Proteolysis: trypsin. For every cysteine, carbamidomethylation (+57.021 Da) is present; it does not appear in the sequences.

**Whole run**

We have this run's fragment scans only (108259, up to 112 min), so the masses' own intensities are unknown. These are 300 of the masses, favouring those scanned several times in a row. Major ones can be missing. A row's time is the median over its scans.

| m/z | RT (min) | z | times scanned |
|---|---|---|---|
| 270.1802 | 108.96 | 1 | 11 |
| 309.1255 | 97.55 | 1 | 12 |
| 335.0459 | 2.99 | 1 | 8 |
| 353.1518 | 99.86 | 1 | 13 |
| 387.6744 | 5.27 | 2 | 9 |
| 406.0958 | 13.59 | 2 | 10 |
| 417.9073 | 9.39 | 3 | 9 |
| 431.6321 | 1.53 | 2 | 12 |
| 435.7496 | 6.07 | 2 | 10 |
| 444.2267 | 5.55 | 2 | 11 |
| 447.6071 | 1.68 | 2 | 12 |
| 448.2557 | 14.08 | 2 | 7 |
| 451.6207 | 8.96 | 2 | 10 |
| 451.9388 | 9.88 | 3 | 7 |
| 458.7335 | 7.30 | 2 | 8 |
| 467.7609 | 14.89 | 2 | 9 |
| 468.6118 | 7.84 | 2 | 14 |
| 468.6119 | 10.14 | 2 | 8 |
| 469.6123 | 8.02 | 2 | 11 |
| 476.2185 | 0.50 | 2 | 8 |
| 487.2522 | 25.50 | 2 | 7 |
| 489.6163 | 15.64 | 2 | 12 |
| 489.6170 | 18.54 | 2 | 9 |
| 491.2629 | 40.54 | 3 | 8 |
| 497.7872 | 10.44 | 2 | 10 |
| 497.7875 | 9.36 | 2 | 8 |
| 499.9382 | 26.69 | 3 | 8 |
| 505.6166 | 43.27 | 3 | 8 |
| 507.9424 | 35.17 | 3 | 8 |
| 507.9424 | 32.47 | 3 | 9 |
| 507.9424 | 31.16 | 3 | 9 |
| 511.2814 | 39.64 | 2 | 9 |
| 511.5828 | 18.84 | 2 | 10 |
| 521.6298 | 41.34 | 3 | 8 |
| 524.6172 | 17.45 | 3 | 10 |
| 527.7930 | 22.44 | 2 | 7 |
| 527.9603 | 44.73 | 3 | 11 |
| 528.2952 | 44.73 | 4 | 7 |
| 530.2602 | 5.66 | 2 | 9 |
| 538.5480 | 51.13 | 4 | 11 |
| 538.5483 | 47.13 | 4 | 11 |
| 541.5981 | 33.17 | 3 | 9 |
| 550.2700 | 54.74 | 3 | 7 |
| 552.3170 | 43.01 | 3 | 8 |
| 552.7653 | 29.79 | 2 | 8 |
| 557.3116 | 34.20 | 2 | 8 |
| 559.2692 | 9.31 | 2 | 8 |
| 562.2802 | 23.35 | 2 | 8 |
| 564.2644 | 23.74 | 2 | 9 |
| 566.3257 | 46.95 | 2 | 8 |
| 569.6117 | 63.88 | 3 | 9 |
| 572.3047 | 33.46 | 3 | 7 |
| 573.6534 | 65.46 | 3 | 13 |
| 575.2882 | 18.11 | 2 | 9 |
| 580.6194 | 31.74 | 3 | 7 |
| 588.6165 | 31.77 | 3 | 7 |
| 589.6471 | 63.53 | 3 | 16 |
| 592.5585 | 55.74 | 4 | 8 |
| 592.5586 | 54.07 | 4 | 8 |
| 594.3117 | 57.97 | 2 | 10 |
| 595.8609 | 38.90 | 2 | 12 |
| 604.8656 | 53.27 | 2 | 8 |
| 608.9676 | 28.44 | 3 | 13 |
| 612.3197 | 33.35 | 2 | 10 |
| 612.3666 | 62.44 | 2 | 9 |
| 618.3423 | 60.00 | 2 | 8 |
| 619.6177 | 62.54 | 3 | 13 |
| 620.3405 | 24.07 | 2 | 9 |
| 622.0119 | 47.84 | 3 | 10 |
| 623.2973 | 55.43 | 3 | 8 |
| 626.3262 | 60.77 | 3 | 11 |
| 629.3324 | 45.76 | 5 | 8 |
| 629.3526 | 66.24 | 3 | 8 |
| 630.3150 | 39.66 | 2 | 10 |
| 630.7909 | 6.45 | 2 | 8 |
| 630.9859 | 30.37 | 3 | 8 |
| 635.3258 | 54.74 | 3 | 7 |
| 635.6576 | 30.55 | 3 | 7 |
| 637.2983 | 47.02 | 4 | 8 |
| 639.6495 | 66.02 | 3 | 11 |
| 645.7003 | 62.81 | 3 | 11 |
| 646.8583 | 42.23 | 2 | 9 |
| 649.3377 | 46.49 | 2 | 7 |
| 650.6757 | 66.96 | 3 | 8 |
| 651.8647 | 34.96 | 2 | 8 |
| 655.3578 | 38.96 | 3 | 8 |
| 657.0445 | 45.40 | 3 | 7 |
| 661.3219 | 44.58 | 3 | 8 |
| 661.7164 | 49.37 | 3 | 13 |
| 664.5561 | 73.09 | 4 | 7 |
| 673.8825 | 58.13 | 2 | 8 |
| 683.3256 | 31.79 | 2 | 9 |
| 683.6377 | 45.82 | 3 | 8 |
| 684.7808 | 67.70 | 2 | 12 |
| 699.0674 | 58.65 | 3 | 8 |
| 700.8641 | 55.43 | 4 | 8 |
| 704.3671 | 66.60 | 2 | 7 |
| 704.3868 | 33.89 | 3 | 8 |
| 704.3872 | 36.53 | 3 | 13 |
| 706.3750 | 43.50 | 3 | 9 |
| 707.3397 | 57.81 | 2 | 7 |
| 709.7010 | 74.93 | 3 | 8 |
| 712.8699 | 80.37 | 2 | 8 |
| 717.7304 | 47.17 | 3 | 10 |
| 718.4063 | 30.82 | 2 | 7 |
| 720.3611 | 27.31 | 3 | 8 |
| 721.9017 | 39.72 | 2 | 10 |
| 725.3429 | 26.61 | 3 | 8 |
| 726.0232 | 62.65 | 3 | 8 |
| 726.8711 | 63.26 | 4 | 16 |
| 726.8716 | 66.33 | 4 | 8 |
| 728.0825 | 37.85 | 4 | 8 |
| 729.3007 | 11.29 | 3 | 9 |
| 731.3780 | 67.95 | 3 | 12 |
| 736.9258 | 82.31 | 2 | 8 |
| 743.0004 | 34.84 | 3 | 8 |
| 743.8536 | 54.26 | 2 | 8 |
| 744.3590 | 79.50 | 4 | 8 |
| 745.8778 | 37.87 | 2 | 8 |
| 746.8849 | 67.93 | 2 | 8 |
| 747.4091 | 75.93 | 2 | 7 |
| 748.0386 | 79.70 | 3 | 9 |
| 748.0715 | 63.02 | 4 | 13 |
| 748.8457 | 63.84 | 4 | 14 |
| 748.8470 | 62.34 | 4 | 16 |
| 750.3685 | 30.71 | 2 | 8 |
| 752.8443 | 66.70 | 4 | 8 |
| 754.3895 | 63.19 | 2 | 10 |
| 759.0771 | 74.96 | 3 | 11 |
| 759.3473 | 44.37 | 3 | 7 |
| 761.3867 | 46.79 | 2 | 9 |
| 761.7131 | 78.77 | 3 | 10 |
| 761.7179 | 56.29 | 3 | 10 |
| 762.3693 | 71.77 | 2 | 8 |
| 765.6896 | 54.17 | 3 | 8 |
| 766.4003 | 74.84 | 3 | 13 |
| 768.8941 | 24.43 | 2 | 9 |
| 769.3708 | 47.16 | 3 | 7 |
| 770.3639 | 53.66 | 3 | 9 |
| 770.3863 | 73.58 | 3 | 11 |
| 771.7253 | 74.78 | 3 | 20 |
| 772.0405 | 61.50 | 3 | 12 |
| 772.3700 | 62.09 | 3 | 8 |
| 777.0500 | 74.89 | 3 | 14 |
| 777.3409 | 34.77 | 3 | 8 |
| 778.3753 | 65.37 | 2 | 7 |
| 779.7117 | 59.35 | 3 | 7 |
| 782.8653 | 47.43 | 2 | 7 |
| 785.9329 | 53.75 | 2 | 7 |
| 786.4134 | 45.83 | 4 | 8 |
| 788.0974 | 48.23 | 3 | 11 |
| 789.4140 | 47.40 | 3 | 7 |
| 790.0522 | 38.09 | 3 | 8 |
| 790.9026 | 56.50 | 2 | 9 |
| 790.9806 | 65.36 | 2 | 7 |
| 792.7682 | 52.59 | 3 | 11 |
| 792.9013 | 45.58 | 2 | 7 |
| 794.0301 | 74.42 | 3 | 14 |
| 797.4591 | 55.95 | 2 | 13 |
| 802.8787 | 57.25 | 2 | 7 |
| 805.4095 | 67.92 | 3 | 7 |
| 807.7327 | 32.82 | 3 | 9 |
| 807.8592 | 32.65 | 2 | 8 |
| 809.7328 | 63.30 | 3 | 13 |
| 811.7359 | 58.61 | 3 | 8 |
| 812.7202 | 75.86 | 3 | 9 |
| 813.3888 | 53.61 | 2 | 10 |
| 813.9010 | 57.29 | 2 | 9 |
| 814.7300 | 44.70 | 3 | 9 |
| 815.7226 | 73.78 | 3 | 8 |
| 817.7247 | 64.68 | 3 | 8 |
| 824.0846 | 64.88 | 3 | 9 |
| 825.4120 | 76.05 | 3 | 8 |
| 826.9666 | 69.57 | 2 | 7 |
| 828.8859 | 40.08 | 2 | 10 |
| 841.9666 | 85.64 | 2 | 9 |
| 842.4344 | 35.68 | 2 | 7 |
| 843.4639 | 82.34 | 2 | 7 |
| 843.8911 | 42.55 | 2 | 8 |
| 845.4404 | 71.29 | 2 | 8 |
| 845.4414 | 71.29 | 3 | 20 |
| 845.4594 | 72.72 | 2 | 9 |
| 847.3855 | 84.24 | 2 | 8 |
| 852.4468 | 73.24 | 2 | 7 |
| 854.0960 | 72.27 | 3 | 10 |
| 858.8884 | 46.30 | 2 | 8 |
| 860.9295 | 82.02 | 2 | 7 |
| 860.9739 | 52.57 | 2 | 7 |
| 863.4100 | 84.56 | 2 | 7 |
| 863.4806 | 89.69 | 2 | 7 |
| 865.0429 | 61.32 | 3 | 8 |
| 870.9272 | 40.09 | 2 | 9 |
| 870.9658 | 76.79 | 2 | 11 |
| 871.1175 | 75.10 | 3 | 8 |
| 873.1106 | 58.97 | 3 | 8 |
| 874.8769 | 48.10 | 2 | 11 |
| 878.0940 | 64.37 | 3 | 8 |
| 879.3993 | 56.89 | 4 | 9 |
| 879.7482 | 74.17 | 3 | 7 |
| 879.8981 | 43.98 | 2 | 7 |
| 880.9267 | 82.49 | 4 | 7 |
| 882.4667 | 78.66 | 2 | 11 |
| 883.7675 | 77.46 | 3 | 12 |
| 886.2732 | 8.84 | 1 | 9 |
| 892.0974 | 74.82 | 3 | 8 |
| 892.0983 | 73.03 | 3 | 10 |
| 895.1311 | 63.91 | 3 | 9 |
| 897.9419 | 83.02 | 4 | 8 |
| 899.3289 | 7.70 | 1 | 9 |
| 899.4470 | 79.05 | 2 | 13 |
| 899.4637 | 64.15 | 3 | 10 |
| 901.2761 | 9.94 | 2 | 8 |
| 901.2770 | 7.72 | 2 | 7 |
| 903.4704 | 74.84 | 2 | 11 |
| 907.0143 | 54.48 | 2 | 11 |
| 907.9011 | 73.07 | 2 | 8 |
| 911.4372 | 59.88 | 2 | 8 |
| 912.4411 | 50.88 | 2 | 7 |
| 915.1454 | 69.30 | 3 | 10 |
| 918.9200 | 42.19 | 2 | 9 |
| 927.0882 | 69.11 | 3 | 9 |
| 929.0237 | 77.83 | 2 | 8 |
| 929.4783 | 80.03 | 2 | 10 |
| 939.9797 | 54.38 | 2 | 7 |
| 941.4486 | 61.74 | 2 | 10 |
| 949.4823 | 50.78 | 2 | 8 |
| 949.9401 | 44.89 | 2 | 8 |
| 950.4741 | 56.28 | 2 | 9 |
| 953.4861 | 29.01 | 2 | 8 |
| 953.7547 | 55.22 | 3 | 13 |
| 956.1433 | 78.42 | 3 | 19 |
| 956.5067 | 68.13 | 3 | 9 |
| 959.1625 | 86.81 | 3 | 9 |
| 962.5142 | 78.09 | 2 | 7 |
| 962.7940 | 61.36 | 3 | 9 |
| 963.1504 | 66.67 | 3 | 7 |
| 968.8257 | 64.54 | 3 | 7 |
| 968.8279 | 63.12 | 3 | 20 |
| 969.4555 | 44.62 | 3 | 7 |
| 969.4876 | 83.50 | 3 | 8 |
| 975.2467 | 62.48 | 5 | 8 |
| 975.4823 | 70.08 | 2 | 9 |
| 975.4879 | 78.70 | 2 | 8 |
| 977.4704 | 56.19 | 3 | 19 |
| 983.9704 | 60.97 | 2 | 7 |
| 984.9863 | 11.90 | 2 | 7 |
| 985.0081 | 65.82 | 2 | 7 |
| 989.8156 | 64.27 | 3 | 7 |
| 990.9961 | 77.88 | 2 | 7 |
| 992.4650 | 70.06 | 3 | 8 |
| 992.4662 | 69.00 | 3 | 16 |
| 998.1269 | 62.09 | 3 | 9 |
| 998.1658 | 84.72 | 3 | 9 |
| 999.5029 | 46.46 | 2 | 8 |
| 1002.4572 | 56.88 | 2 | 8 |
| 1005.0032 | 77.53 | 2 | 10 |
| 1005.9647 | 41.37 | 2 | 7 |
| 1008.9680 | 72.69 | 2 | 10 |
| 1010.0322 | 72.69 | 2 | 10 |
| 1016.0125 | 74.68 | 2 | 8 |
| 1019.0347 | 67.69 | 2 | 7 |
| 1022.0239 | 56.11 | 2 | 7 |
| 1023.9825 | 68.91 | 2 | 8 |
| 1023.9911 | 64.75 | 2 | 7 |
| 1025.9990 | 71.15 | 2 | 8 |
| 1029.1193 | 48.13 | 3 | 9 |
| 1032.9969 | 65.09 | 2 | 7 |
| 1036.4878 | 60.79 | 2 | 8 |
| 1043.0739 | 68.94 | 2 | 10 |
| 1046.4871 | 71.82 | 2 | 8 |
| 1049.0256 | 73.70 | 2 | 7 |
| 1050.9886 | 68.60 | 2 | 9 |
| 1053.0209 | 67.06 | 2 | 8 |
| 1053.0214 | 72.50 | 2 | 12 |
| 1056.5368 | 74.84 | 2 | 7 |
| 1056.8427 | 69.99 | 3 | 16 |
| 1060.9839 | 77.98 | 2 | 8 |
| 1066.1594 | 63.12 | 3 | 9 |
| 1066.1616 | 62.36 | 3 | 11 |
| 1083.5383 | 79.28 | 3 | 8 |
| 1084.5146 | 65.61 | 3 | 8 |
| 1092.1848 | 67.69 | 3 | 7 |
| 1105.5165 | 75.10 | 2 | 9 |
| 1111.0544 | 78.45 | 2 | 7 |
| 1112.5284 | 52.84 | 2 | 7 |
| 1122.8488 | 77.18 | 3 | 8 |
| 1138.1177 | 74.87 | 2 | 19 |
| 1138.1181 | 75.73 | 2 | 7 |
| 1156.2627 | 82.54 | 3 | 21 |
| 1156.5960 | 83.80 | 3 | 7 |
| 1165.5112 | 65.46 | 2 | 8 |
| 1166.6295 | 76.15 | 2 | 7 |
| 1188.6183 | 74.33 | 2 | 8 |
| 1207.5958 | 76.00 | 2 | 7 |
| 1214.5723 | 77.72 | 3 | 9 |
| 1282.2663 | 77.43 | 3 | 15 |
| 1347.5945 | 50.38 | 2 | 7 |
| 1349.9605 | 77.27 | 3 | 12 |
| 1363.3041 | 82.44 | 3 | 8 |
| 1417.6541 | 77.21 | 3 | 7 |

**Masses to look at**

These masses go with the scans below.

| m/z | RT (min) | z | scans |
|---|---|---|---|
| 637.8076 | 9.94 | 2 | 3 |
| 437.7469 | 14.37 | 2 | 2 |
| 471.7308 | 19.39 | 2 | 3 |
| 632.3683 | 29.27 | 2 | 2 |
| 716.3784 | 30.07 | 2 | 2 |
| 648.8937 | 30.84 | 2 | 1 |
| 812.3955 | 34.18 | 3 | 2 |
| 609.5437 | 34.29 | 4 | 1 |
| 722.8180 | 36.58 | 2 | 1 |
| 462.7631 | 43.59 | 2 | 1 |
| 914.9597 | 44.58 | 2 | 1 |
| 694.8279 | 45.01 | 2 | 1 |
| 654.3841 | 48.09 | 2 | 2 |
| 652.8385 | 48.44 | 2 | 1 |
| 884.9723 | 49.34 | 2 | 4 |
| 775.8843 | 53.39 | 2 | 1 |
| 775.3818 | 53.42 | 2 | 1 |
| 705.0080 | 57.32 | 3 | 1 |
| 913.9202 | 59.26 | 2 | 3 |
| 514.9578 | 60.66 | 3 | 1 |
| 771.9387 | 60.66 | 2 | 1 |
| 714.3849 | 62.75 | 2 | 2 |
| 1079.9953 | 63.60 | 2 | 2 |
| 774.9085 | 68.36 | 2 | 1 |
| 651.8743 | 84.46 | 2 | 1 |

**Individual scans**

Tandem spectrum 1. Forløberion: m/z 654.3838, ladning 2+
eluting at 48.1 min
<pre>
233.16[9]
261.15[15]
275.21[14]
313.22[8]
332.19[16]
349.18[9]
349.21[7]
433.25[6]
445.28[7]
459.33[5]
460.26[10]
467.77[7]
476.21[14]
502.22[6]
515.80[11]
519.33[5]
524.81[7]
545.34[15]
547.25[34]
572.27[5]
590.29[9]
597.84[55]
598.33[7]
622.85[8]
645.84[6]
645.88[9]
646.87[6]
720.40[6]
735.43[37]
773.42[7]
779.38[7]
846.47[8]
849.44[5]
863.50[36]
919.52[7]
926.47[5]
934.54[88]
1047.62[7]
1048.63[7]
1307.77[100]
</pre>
Fragment annotation:
  275.21 y2 +KK
  459.33 y4 +AI
  735.43 y6 +FE
  863.50 y7 +Q
  934.54 y8 +A
  467.77 y8(2+)
  1047.62 y9 +L
  597.84 y10(2+) +F
  261.15 b2 +IF
  445.28 b4 +LA
  720.40 b6 +QF
  849.44 b7 +E
  846.47 y7-17
  515.80 y9-17(2+)
  645.88 p-17(2+)
  1307.77 p
  476.21 int(AQFE)
  1048.63 y9 M+1
Candidate sequences:
1. IFLAQFEAIKK - 99%

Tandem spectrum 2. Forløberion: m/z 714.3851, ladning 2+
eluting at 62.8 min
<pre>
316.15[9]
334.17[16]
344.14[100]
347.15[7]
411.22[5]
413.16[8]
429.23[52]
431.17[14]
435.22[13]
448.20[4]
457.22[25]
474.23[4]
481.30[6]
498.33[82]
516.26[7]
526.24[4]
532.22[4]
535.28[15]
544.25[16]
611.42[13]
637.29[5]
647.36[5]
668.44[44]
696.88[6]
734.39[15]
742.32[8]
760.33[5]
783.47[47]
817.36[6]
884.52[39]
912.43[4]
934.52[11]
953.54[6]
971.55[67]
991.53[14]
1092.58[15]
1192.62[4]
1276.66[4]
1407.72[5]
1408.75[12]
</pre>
Fragment annotation:
  498.33 y4
  611.42 y5 +L
  668.44 y6 +G
  783.47 y7 +D
  884.52 y8 +T
  971.55 y9 +S
  344.14 b3 +LDD
  457.22 b4 +I
  544.25 b5 +S
  760.33 b7 +TD
  817.36 b8 +G
  481.30 y4-17
  953.54 y9-18
  526.24 b5-18
  742.32 b7-18
  912.43 b9-18
  316.15 a3
  429.23 a4
  516.26 a5
  431.17 int(DDIS)
Candidate sequences:
1. LDDISTDGLPLIR - 99%

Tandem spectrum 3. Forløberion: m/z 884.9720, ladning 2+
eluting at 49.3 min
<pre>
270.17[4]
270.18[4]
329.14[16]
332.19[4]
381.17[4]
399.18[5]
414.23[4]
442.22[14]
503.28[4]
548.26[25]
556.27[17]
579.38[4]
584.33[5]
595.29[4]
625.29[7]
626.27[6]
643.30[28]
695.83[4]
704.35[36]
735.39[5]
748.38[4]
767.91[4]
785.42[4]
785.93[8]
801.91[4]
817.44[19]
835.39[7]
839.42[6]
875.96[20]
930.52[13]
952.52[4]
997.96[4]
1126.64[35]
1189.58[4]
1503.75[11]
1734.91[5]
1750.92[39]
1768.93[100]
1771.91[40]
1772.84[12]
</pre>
Fragment annotation:
  332.19 y4
  548.26 y6 +SE
  704.35 y8 +GV
  817.44 y9 +L
  930.52 y10 +I
  1126.64 y12 +PV
  785.42 y16(2+)
  329.14 b3 +AQE
  442.22 b4 +L
  556.27 b5 +N
  643.30 b6 +S
  839.42 b8 +PV
  952.52 b9 +I
  625.29 b6-18
  626.27 b6-17
  414.23 a4
  875.96 p-18(2+)
  1768.93 p
  270.18 int(LGV)
  579.38 int(PVILGV)
Candidate sequences:
1. AQELNSPVILGVSEGAGK - 99%

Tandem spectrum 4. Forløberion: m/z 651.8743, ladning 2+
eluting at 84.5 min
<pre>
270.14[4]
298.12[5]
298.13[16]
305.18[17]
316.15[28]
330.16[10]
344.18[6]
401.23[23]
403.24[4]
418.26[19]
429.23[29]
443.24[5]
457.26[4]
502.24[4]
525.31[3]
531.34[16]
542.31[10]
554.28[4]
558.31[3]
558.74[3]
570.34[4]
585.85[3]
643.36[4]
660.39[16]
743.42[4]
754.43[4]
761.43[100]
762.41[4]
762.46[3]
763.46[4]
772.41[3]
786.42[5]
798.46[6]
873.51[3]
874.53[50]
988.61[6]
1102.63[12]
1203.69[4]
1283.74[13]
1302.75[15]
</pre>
Fragment annotation:
  305.18 y3 +TGK
  418.26 y4 +L
  531.34 y5 +L
  660.39 y6 +E
  761.43 y7 +T
  874.53 y8 +I
  1102.63 y10 +DI
  1203.69 y11 +T
  316.15 b3 +VTD
  429.23 b4 +I
  542.31 b5 +I
  643.36 b6 +T
  772.41 b7 +E
  401.23 y4-17
  743.42 y7-18
  298.13 b3-18
  1302.75 p
  330.16 int(TDI)
  344.18 int(ITE)
  457.26 int(IITE)
Candidate sequences:
1. VTDIITELLTGK - 50%
2. VTDLITELLTGK - 50%
Mass alone cannot separate the I and L versions.

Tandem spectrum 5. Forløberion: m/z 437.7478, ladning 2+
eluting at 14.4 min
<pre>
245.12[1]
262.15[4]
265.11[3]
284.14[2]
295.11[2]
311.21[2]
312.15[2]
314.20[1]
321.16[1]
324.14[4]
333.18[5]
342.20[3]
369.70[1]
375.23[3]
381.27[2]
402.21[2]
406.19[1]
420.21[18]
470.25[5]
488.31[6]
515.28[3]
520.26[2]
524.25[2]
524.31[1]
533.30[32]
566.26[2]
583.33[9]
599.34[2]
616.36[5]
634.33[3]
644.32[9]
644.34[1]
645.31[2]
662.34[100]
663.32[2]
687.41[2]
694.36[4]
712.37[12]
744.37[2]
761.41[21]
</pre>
Fragment annotation:
  262.15 y2 +SR
  333.18 y3 +A
  420.21 y4 +S
  533.30 y5 +L
  662.34 y6 +E
  761.41 y7 +V
  342.20 b3 +LVE
  245.12 y2-17
  402.21 y4-18
  644.34 y6-18
  645.31 y6-17
  744.37 y7-17
  524.31 b5-18
  314.20 a3
Candidate sequences:
1. LVELSASR - 98%

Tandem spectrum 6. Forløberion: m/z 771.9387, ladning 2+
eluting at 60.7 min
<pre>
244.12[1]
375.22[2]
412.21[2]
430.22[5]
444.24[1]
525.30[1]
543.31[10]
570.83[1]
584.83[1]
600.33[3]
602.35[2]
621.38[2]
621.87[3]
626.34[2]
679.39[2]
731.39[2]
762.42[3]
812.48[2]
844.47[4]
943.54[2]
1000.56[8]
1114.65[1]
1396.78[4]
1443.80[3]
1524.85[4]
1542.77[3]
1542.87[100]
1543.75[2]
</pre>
Fragment annotation:
  375.22 y3 +LDK
  602.35 y5 +NL
  731.39 y6 +E
  844.47 y7 +I
  943.54 y8 +V
  1000.56 y9 +G
  621.38 y11(2+) +KL
  1443.80 y13 +SD
  430.22 b4
  543.31 b5 +L
  600.33 b6 +G
  812.48 b8 +VI
  584.83 b11(2+) +ENL
  1396.78 b13 +LD
  244.12 y2-18
  412.21 b4-18
  525.30 b5-18
  1542.87 p
  444.24 int(SDKL)
  621.87 y11(2+) M+1
Candidate sequences:
1. VSDKLGVIENLLDK - 99%

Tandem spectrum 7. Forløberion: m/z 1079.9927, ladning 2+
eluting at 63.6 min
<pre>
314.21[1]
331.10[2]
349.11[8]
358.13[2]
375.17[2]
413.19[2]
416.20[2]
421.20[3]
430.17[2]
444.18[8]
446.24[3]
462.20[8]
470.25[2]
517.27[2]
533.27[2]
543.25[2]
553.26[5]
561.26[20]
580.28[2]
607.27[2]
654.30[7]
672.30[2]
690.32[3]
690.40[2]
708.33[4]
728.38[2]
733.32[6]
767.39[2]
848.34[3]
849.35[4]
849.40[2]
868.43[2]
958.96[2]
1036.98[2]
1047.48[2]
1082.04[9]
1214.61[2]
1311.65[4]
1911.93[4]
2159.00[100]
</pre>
Fragment annotation:
  553.26 y4
  654.30 y5 +T
  767.39 y6 +I
  868.43 y7 +T
  1214.61 y10 +FAQ
  1311.65 y11 +P
  849.40 y15(2+)
  1911.93 y17 +TI
  349.11 b3 +SCT
  462.20 b4 +I
  561.26 b5 +V
  733.32 b7 +GD
  848.34 b8 +D
  421.20 y3-17
  331.10 b3-18
  444.18 b4-18
  543.25 b5-18
  533.27 a5
  314.21 int(TIV)
  375.17 int(CTI)
  849.35 b8 M+1
Candidate sequences:
1. SCTIVGDDPFAQTITDYQK - 99%

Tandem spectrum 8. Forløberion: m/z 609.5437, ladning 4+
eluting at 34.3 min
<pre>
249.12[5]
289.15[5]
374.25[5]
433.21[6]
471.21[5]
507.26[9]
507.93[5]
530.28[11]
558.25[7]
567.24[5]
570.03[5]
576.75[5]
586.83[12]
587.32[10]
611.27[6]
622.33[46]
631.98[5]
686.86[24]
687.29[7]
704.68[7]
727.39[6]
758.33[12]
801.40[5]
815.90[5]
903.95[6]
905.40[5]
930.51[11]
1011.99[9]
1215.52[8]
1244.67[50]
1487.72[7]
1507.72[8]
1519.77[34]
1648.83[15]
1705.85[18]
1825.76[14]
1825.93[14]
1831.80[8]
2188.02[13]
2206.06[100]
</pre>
Fragment annotation:
  374.25 y3 +KAR
  930.51 y8
  530.28 y9(2+) +E
  586.83 y10(2+) +L
  622.33 y11(2+) +A
  686.86 y12(2+) +E
  1519.77 y13 +F
  507.26 y13(3+)
  1648.83 y14 +E
  1705.85 y15 +G
  903.95 y16(2+) +T
  631.98 y17(3+) +S
  2206.06 y21
  570.03 y22(4+) +A
  471.21 b6
  815.90 y14-18(2+)
  2188.02 y21-18
  611.27 b8-18
Candidate sequences:
1. GTAPSGASTGEFEALELRDGDKAR - 99%

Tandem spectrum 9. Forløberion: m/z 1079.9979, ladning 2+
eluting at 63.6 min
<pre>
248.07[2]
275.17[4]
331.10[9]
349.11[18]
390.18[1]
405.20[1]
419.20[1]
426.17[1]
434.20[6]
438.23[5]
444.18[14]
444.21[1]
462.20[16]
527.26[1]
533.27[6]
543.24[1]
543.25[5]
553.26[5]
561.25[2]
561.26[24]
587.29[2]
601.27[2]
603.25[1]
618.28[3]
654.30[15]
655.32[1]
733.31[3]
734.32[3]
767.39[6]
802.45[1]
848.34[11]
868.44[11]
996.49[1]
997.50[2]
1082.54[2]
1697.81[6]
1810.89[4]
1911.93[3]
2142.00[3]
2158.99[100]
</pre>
The same precursor as scan 7 and at about the same time. The peaks in common include scan 7's b5, b7, b8, y4, y5, y6, y7 and y17.
Fragment annotation:
  275.17 y2 +QK
  438.23 y3 +Y
  553.26 y4 +D
  654.30 y5 +T
  767.39 y6 +I
  868.44 y7 +T
  996.49 y8 +Q
  1697.81 y15
  1810.89 y16 +I
  1911.93 y17 +T
  248.07 b2 +SC
  349.11 b3 +T
  462.20 b4 +I
  561.26 b5 +V
  618.28 b6 +G
  733.31 b7 +D
  848.34 b8 +D
  331.10 b3-18
  444.18 b4-18
  543.25 b5-18
  533.27 a5
Candidate sequences:
1. SCTIVGDDPFAQTITDYQK - 99%

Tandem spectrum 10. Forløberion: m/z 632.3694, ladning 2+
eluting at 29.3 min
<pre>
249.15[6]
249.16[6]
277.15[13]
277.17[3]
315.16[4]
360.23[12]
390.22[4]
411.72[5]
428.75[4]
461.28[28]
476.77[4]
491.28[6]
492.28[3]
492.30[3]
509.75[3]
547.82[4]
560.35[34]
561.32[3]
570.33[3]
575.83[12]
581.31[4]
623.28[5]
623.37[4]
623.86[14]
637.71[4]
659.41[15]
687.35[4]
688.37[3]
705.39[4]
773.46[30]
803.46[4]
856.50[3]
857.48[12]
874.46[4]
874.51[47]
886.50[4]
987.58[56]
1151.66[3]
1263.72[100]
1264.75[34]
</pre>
Fragment annotation:
  360.23 y3 +GKR
  461.28 y4 +T
  560.35 y5 +V
  659.41 y6 +V
  773.46 y7 +N
  874.51 y8 +T
  987.58 y9 +L
  575.83 y10(2+) +Y
  277.15 b2 +LY
  491.28 b4 +LT
  803.46 b7 +NVV
  856.50 y8-18
  857.48 y8-17
  428.75 y8-18(2+)
  886.50 b8-18
  249.16 a2
  623.37 p-18(2+)
  623.86 p-17(2+)
  1263.72 p
Candidate sequences:
1. LYLTNVVTGKR - 99%

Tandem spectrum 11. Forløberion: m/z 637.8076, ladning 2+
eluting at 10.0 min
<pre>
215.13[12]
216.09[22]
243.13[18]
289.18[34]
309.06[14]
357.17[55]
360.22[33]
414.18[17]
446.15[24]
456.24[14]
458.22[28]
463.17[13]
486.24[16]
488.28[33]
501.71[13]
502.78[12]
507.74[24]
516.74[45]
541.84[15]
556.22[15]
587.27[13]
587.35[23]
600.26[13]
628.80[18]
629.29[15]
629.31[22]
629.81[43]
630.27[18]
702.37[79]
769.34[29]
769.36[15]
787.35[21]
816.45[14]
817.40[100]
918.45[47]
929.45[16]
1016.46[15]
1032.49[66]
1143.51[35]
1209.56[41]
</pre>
Fragment annotation:
  289.18 y3 +AAK
  360.22 y4 +A
  488.28 y5 +Q
  587.35 y6 +V
  702.37 y7 +D
  817.40 y8 +D
  918.45 y9 +T
  1032.49 y10 +N
  516.74 y10(2+)
  243.13 b2 +LE
  357.17 b3 +N
  458.22 b4 +T
  787.35 b7 +DDV
  507.74 y10-18(2+)
  1143.51 y11-18
  556.22 b5-17
  769.34 b7-18
  215.13 a2
  628.80 p-18(2+)
  629.31 p-17(2+)
  216.09 int(NT)
  446.15 int(NTDD)
Candidate sequences:
1. LENTDDVQAAAK - 99%

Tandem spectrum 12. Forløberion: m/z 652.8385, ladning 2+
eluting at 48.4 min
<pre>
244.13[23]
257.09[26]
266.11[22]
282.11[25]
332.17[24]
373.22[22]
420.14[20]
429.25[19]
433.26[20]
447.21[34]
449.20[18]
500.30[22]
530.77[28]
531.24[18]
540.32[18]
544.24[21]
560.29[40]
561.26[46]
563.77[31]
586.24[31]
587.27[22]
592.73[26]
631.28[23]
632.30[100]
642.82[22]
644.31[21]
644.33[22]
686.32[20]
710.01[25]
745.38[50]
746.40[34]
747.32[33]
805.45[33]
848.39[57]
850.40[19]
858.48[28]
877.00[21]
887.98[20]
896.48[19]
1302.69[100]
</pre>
Fragment annotation:
  561.26 y6
  632.30 y7 +A
  745.38 y8 +L
  858.48 y9 +L
  530.77 y11(2+) +AM
  447.21 b4
  560.29 b5 +L
  544.24 y6-17
  644.33 p-17(2+)
Candidate sequences:
1. MIAMLLAGGQGSR - 80%
2. MLAMILAGGQGSR - 10%
Mass alone cannot separate the I and L versions.

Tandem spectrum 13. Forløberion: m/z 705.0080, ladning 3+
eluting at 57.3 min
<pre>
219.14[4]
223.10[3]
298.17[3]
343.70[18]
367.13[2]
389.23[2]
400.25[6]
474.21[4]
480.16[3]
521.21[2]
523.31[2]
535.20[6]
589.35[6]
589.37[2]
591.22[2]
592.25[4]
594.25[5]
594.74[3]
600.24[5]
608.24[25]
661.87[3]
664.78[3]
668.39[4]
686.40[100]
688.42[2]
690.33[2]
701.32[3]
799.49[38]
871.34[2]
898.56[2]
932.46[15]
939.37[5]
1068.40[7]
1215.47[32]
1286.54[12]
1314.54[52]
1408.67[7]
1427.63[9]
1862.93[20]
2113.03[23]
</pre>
Fragment annotation:
  389.23 y3 +IEK
  589.35 y5 +TV
  686.40 y6 +P
  343.70 y6(2+)
  799.49 y7 +L
  400.25 y7(2+)
  898.56 y8 +V
  523.31 y9(2+) +F
  1862.93 y16
  480.16 b4
  939.37 b8
  1068.40 b9 +E
  1215.47 b10 +F
  608.24 b10(2+)
  1314.54 b11 +V
  1427.63 b12 +L
  668.39 y6-18
  1286.54 a11
  2113.03 p
Candidate sequences:
1. SYDNDKTDEFVLPTVIEK - 90%

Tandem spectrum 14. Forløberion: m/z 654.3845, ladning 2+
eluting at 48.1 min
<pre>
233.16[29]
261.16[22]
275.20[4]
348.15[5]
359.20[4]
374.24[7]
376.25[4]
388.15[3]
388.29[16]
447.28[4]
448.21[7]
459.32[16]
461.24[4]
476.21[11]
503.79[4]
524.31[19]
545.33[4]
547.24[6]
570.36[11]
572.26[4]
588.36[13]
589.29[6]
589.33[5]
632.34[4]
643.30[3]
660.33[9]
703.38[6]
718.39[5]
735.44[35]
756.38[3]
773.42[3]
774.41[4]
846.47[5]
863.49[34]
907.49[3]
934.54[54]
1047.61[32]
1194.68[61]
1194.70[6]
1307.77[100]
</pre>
Same precursor as scan 1 and at about the same time. Recurring here: scan 1's b2, y2, y4, y6, y7, y8 and y9.
Fragment annotation:
  275.20 y2 +KK
  388.29 y3 +I
  459.32 y4 +A
  588.36 y5 +E
  735.44 y6 +F
  863.49 y7 +Q
  934.54 y8 +A
  1047.61 y9 +L
  524.31 y9(2+)
  1194.70 y10 +F
  261.16 b2 +IF
  374.24 b3 +L
  570.36 y5-18
  846.47 y7-17
  589.33 y10-17(2+)
  703.38 b6-17
  233.16 a2
  1307.77 p
  461.24 int(FEAI)
  476.21 int(AQFE)
Candidate sequences:
1. IFLAQFEAIKK - 99%

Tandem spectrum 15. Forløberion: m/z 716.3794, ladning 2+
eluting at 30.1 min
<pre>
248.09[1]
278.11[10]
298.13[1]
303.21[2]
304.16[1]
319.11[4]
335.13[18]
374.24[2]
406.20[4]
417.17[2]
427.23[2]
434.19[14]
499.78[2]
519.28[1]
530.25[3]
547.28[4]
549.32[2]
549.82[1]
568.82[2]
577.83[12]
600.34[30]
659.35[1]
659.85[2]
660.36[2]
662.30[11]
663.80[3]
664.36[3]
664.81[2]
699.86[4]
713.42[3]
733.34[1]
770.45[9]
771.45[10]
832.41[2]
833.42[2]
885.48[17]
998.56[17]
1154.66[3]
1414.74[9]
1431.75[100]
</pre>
Fragment annotation:
  303.21 y2 +KR
  374.24 y3 +A
  600.34 y5 +PE
  713.42 y6 +I
  770.45 y7 +G
  885.48 y8 +D
  998.56 y9 +I
  499.78 y9(2+)
  549.32 y10(2+) +V
  1154.66 y11 +G
  577.83 y11(2+)
  659.35 y12(2+) +Y
  278.11 b2 +NY
  335.13 b3 +G
  434.19 b4 +V
  547.28 b5 +I
  662.30 b6 +D
  832.41 b8 +GI
  568.82 y11-18(2+)
  417.17 b4-17
  530.25 b5-17
  406.20 a4
  1431.75 p
  659.85 y12(2+) M+1
Candidate sequences:
1. NYGVIDGIPEAKR - 99%

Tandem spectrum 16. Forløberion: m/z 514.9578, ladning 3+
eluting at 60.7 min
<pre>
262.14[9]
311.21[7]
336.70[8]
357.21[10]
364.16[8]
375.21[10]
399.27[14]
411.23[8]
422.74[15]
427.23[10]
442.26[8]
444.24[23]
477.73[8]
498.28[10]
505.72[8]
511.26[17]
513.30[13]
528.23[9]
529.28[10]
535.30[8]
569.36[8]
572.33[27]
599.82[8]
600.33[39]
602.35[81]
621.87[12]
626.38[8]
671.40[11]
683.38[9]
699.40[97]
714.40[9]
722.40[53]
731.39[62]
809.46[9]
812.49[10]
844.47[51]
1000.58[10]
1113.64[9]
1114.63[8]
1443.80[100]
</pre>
Same neutral mass as scan 6, at another charge and at about the same time. The peaks in common include scan 6's b6, y5, y6, y7 and y13.
Fragment annotation:
  262.14 y2 +DK
  602.35 y5 +NLL
  731.39 y6 +E
  844.47 y7 +I
  422.74 y7(2+)
  1113.64 y10 +LGV
  1443.80 y13 +SDK
  722.40 y13(2+)
  600.33 b6
  699.40 b7 +V
  357.21 y3-18
  572.33 a6
  671.40 a7
  444.24 int(SDKL)
Candidate sequences:
1. VSDKLGVIENLLDK - 99%

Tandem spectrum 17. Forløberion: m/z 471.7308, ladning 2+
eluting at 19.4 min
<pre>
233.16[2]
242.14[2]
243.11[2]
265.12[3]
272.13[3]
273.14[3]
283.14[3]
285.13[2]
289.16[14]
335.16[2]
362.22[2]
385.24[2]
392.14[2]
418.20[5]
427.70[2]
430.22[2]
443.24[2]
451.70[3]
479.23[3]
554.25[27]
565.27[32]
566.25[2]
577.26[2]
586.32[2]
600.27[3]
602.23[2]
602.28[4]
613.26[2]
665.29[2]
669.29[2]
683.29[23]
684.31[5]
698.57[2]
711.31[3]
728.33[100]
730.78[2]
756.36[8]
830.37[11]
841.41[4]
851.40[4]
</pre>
Fragment annotation:
  289.16 y2 +NR
  418.20 y3 +E
  565.27 y4 +F
  283.14 y4(2+)
  728.33 y5 +Y
  841.41 y6 +L
  272.13 y2-17
  711.31 y5-17
Candidate sequences:
1. TLYFENR - 95%

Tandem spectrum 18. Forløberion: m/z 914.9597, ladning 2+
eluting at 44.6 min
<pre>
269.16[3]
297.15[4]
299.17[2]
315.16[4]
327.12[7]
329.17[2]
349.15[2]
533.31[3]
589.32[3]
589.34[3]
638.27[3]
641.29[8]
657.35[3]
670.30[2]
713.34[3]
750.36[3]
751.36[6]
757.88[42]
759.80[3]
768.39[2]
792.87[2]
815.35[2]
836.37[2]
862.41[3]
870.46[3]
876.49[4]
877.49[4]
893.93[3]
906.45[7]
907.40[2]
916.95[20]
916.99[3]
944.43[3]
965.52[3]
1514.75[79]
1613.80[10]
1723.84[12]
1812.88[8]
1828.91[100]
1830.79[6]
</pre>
Fragment annotation: none
Candidate sequences: not identified

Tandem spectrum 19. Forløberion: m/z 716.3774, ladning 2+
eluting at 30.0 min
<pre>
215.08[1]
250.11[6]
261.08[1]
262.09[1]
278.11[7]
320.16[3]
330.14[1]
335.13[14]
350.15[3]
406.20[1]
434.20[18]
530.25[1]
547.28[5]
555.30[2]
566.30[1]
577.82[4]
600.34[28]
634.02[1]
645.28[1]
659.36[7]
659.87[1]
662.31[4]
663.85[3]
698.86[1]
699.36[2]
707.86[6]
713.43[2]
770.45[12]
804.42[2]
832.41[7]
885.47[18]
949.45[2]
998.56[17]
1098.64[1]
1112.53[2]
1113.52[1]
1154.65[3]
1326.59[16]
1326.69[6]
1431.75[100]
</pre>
The same precursor as scan 15 and at about the same time. Recurring here: that scan's y5, y6, y7, y8, y9, y11, y11(2+) and y12(2+).
Fragment annotation:
  600.34 y5
  713.43 y6 +I
  770.45 y7 +G
  885.47 y8 +D
  998.56 y9 +I
  1154.65 y11 +GV
  577.82 y11(2+)
  659.36 y12(2+) +Y
  278.11 b2 +NY
  335.13 b3 +G
  434.20 b4 +V
  547.28 b5 +I
  662.31 b6 +D
  832.41 b8 +GI
  261.08 b2-17
  530.25 b5-17
  645.28 b6-17
  1112.53 b11-17
  250.11 a2
  804.42 a8
  707.86 p-17(2+)
  1431.75 p
Candidate sequences:
1. NYGVIDGIPEAKR - 99%

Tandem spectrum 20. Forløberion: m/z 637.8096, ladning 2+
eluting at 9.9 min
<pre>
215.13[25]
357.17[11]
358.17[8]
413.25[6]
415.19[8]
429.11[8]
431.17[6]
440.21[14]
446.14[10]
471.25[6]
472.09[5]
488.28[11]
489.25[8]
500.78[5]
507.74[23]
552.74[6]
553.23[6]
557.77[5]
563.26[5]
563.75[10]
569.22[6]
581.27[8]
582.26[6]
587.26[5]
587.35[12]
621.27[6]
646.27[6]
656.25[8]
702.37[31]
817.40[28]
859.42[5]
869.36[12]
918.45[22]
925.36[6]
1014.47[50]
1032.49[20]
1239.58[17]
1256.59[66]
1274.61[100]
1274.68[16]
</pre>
The same precursor as scan 11 and at about the same time. Shared peaks include scan 11's b3, y5, y6, y7, y8, y9 and y10.
Fragment annotation:
  488.28 y5
  587.35 y6 +V
  702.37 y7 +D
  817.40 y8 +D
  918.45 y9 +T
  1032.49 y10 +N
  581.27 y11(2+) +E
  357.17 b3 +LEN
  471.25 y5-17
  1014.47 y10-18
  507.74 y10-18(2+)
  440.21 b4-18
Candidate sequences:
1. LENTDDVQAAAK - 99%

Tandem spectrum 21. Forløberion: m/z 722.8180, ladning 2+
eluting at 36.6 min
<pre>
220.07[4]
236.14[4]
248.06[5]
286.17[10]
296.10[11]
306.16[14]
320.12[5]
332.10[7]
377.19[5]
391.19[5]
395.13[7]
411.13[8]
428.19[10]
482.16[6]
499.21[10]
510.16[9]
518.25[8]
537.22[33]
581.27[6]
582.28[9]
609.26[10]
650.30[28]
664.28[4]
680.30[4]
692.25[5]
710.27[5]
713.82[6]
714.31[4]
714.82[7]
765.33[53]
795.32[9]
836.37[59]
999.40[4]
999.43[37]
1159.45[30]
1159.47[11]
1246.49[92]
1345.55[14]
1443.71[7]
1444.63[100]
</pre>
Fragment annotation:
  306.16 y2 +MR
  377.19 y3 +A
  537.22 y4 +C
  650.30 y5 +I
  765.33 y6 +D
  836.37 y7 +A
  999.43 y8 +Y
  1159.47 y9 +C
  1246.49 y10 +S
  1345.55 y11 +V
  286.17 b3 +VVS
  609.26 b5 +CY
  680.30 b6 +A
  795.32 b7 +D
  664.28 y11-18(2+)
  428.19 b4-18
  581.27 a5
  713.82 p-18(2+)
  714.31 p-17(2+)
  395.13 int(CYA)
  411.13 int(SCY)
  482.16 int(SCYA)
  510.16 int(CYAD)
Candidate sequences:
1. VVSCYADICAMR - 99%

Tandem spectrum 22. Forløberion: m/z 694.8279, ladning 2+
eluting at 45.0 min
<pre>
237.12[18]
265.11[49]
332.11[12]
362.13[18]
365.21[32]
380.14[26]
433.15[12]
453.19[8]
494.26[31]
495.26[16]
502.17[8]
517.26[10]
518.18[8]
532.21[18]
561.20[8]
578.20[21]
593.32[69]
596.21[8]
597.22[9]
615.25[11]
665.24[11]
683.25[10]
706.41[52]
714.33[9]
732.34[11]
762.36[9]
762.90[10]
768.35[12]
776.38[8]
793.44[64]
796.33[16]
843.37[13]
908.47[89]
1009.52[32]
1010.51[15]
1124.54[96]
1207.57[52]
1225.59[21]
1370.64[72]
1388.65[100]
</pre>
Fragment annotation: none
Candidate sequences: unknown

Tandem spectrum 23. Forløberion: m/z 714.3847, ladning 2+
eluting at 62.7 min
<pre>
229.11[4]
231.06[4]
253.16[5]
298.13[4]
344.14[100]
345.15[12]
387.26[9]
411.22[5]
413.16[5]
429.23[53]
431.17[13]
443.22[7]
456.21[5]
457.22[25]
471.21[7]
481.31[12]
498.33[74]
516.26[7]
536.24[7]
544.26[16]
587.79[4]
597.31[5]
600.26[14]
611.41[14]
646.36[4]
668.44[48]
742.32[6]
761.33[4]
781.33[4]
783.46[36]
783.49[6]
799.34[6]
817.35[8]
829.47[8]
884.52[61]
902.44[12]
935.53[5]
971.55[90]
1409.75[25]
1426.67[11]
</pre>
Same precursor as scan 2 and at about the same time. Shared peaks include scan 2's b5, b8, y4, y5, y6, y7, y8 and y9.
Fragment annotation:
  498.33 y4
  611.41 y5 +L
  668.44 y6 +G
  783.46 y7 +D
  884.52 y8 +T
  971.55 y9 +S
  344.14 b3 +LDD
  457.22 b4 +I
  544.26 b5 +S
  817.35 b8 +TDG
  481.31 y4-17
  742.32 b7-18
  799.34 b8-18
  429.23 a4
  516.26 a5
  431.17 int(DDIS)
Candidate sequences:
1. LDDISTDGLPLIR - 99%

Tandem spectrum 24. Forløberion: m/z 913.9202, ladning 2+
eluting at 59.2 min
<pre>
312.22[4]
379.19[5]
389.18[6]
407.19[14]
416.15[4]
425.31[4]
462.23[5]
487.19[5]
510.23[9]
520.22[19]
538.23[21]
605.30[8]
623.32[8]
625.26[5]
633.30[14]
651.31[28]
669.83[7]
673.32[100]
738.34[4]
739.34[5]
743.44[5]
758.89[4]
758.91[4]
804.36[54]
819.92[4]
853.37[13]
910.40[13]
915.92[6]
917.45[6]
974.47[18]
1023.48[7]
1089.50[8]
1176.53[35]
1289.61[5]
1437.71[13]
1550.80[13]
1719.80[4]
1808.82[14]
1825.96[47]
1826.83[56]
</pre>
Fragment annotation:
  673.32 y6
  804.36 y7 +M
  917.45 y8 +I
  974.47 y9 +G
  1089.50 y10 +D
  1176.53 y11 +S
  1289.61 y12 +I
  407.19 b4
  538.23 b5 +M
  651.31 b6 +I
  738.34 b7 +S
  853.37 b8 +D
  910.40 b9 +G
  1023.48 b10 +I
  389.18 b4-18
  520.22 b5-18
  633.30 b6-18
  510.23 a5
  623.32 a6
  1826.83 p
Candidate sequences:
1. SATFMISDGIMPTNEGR - 99%

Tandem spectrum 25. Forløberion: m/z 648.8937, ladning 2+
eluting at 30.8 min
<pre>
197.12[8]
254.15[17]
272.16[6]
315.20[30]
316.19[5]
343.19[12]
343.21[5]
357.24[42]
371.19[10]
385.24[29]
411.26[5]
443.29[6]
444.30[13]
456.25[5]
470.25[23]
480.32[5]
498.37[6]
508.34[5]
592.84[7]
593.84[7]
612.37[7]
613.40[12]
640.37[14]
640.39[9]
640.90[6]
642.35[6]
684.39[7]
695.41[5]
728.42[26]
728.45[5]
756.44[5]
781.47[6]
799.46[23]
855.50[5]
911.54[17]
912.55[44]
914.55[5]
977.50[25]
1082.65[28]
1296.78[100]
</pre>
Fragment annotation:
  315.20 y3 +PAK
  443.29 y4 +K
  613.40 y6 +AV
  728.42 y7 +D
  799.46 y8 +A
  912.55 y9 +L
  1082.65 y11 +GI
  272.16 b3 +ITG
  385.24 b4 +I
  684.39 b7 +LAD
  197.12 b2-18
  254.15 b3-18
  480.32 b5-18
  357.24 a4
  640.39 p-17(2+)
  1296.78 p
Candidate sequences:
1. ITGILADAVKPAK - 99%

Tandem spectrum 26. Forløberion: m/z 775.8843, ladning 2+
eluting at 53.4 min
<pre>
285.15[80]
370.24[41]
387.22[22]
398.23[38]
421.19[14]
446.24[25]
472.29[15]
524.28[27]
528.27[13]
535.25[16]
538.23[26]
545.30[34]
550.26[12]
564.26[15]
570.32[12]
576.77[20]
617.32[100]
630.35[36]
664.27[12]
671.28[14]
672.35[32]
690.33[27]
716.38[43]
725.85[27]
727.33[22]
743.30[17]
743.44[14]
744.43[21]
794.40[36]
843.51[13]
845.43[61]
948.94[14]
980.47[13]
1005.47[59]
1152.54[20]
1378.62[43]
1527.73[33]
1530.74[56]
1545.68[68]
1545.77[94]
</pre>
Fragment annotation:
  617.32 y5
  716.38 y6 +V
  845.43 y7 +E
  1005.47 y8 +C
  1152.54 y9 +F
  576.77 y9(2+)
  690.33 y11(2+) +NL
  725.85 y12(2+) +A
  285.15 b3 +VAN
  398.23 b4 +L
  545.30 b5 +F
  528.27 b5-17
  370.24 a4
  421.19 int(LFC)
  446.24 int(ANLF)
Candidate sequences:
1. VANLFCEVNENIK at M+1 - 99%

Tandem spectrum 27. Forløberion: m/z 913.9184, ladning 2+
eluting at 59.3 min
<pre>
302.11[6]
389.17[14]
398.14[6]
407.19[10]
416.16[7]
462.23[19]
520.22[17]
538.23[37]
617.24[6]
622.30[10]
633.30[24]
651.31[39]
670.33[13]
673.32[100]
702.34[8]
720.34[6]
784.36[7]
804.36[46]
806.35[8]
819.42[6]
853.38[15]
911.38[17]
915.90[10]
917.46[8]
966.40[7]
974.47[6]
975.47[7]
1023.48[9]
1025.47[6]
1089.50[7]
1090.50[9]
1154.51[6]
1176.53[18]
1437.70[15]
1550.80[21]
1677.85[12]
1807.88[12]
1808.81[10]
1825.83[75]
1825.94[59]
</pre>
Same precursor as scan 24 and at about the same time. The peaks in common include scan 24's b8, b10, y6, y7, y8, y9, y10 and y11.
Fragment annotation:
  673.32 y6
  804.36 y7 +M
  917.46 y8 +I
  974.47 y9 +G
  1089.50 y10 +D
  1176.53 y11 +S
  784.36 y14(2+) +FMI
  407.19 b4
  538.23 b5 +M
  651.31 b6 +I
  853.38 b8 +SD
  1023.48 b10 +GI
  1154.51 b11 +M
  389.17 b4-18
  520.22 b5-18
  633.30 b6-18
  720.34 b7-18
  975.47 y9 M+1
  1090.50 y10 M+1
Candidate sequences:
1. SATFMISDGIMPTNEGR - 99%

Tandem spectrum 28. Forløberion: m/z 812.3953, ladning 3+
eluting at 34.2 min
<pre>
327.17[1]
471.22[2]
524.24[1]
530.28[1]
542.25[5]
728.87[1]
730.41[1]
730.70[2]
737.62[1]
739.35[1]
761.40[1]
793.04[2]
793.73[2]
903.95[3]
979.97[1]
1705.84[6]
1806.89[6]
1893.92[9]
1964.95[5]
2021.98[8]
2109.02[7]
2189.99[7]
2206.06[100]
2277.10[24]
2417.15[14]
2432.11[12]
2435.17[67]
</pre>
The same neutral mass as scan 8, at another charge and at about the same time. Shared peaks include scan 8's b6, y9(2+), y15, y16(2+) and y21.
Fragment annotation:
  530.28 y9(2+)
  1705.84 y15
  1806.89 y16 +T
  903.95 y16(2+)
  1893.92 y17 +S
  1964.95 y18 +A
  2021.98 y19 +G
  2109.02 y20 +S
  2206.06 y21 +P
  2277.10 y22 +A
  327.17 b4
  471.22 b6 +SG
  542.25 b7 +A
  524.24 b7-18
  2435.17 p
Candidate sequences:
1. GTAPSGASTGEFEALELRDGDKAR - 90%

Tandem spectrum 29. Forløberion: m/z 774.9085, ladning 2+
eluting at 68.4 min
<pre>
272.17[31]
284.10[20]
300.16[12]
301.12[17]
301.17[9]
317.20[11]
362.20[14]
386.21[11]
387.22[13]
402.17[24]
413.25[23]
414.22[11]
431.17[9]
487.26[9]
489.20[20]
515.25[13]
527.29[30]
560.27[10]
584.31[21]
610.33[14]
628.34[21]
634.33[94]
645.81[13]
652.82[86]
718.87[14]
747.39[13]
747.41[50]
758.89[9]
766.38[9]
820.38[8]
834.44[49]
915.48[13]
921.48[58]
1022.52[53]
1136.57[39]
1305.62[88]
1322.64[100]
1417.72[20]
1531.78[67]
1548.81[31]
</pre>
Fragment annotation:
  272.17 y2 +PR
  386.21 y3 +N
  487.26 y4 +T
  634.33 y5 +F
  747.41 y6 +L
  834.44 y7 +S
  921.48 y8 +S
  1022.52 y9 +T
  1136.57 y10 +N
  1322.64 y11 +W
  413.25 b3 +LLW
  527.29 b4 +N
  628.34 b5 +T
  915.48 b8 +SSL
  560.27 y10-17(2+)
  1305.62 y11-17
  652.82 y11-18(2+)
  1417.72 y12-18
  610.33 b5-18
  1548.81 p
  362.20 int(LFT)
  489.20 int(WNTS)
Candidate sequences:
1. LLWNTSSLFTNPR - 99%

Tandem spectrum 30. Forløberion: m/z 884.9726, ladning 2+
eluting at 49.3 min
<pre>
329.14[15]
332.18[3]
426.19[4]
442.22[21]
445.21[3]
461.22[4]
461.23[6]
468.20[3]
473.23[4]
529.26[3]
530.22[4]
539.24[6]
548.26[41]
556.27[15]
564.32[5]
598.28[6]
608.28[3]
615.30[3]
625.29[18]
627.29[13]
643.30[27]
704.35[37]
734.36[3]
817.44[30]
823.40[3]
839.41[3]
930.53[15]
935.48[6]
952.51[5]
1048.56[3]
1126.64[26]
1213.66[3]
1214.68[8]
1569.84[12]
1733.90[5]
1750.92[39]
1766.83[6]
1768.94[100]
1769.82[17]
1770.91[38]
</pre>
The same precursor as scan 3 and at about the same time. Recurring here: that scan's b6, b8, b9, y6, y8, y9, y10 and y12.
Fragment annotation:
  461.23 y5
  548.26 y6 +S
  704.35 y8 +GV
  817.44 y9 +L
  930.53 y10 +I
  1126.64 y12 +PV
  1213.66 y13 +S
  1569.84 y16 +ELN
  329.14 b3 +AQE
  442.22 b4 +L
  556.27 b5 +N
  643.30 b6 +S
  839.41 b8 +PV
  952.51 b9 +I
  539.24 b5-17
  625.29 b6-18
  935.48 b9-17
  1048.56 b10-17
  615.30 a6
  1768.94 p
Candidate sequences:
1. AQELNSPVILGVSEGAGK - 99%

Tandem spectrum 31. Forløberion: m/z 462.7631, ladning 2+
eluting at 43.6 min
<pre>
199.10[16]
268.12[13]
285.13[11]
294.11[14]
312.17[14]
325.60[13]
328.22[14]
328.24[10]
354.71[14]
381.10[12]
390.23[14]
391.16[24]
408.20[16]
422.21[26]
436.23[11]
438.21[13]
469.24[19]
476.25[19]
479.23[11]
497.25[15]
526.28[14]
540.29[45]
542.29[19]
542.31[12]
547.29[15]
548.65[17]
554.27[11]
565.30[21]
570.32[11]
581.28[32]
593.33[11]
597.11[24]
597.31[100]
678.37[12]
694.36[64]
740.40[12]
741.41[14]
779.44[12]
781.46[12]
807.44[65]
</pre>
Fragment annotation:
  328.22 y3 +PIV
  593.33 y6 +HAG
  740.40 y7 +F
  469.24 b4
  540.29 b5 +A
  597.31 b6 +G
  694.36 b7 +P
  807.44 b8 +I
Candidate sequences:
1. AIFHAGPIV - 99%

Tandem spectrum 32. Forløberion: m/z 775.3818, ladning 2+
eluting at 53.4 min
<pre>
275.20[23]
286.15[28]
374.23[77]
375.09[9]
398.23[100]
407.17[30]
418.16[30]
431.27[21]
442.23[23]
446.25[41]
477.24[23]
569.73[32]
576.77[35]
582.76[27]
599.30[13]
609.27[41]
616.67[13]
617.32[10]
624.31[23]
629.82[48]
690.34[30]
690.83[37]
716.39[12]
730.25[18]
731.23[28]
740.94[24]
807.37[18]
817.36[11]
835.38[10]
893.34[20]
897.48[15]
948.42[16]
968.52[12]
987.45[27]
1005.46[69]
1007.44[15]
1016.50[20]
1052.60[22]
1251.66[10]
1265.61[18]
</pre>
Fragment annotation:
  374.23 y3 +NIK
  617.32 y5 +NE
  716.39 y6 +V
  1005.46 y8 +CE
  576.77 y9(2+) +F
  1265.61 y10 +L
  690.34 y11(2+) +N
  398.23 b4
  599.30 y5-18
  987.45 y8-18
  624.31 y10-18(2+)
  817.36 b7-17
Candidate sequences:
1. VANLFCEVNENIK - 99%

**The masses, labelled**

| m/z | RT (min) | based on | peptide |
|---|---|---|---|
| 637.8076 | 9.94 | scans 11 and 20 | LENTDDVQAAAK |
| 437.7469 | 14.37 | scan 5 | LVELSASR |
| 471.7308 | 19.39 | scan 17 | TLYFENR |
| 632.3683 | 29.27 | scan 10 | LYLTNVVTGKR |
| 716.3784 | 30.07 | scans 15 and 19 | NYGVIDGIPEAKR |
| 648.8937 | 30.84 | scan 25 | ITGILADAVKPAK |
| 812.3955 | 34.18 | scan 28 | GTAPSGASTGEFEALELRDGDKAR |
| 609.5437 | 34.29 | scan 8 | GTAPSGASTGEFEALELRDGDKAR |
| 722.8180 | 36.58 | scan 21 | VVSCYADICAMR |
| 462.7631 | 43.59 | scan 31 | AIFHAGPIV |
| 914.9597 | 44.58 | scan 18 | unknown |
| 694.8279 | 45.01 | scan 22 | unknown |
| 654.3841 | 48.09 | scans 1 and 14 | IFLAQFEAIKK |
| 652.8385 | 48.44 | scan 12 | MIAMLLAGGQGSR (I or L uncertain) |
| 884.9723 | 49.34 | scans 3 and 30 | AQELNSPVILGVSEGAGK |
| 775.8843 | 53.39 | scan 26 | VANLFCEVNENIK at M+1 |
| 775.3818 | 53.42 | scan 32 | VANLFCEVNENIK |
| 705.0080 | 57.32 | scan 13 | SYDNDKTDEFVLPTVIEK |
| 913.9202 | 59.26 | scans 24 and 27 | SATFMISDGIMPTNEGR |
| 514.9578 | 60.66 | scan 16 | VSDKLGVIENLLDK |
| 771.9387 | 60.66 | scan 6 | VSDKLGVIENLLDK |
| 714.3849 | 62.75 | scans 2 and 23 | LDDISTDGLPLIR |
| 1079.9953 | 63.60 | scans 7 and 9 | SCTIVGDDPFAQTITDYQK |
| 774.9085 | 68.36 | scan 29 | LLWNTSSLFTNPR |
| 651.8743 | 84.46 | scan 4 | VTDIITELLTGK (I or L uncertain) |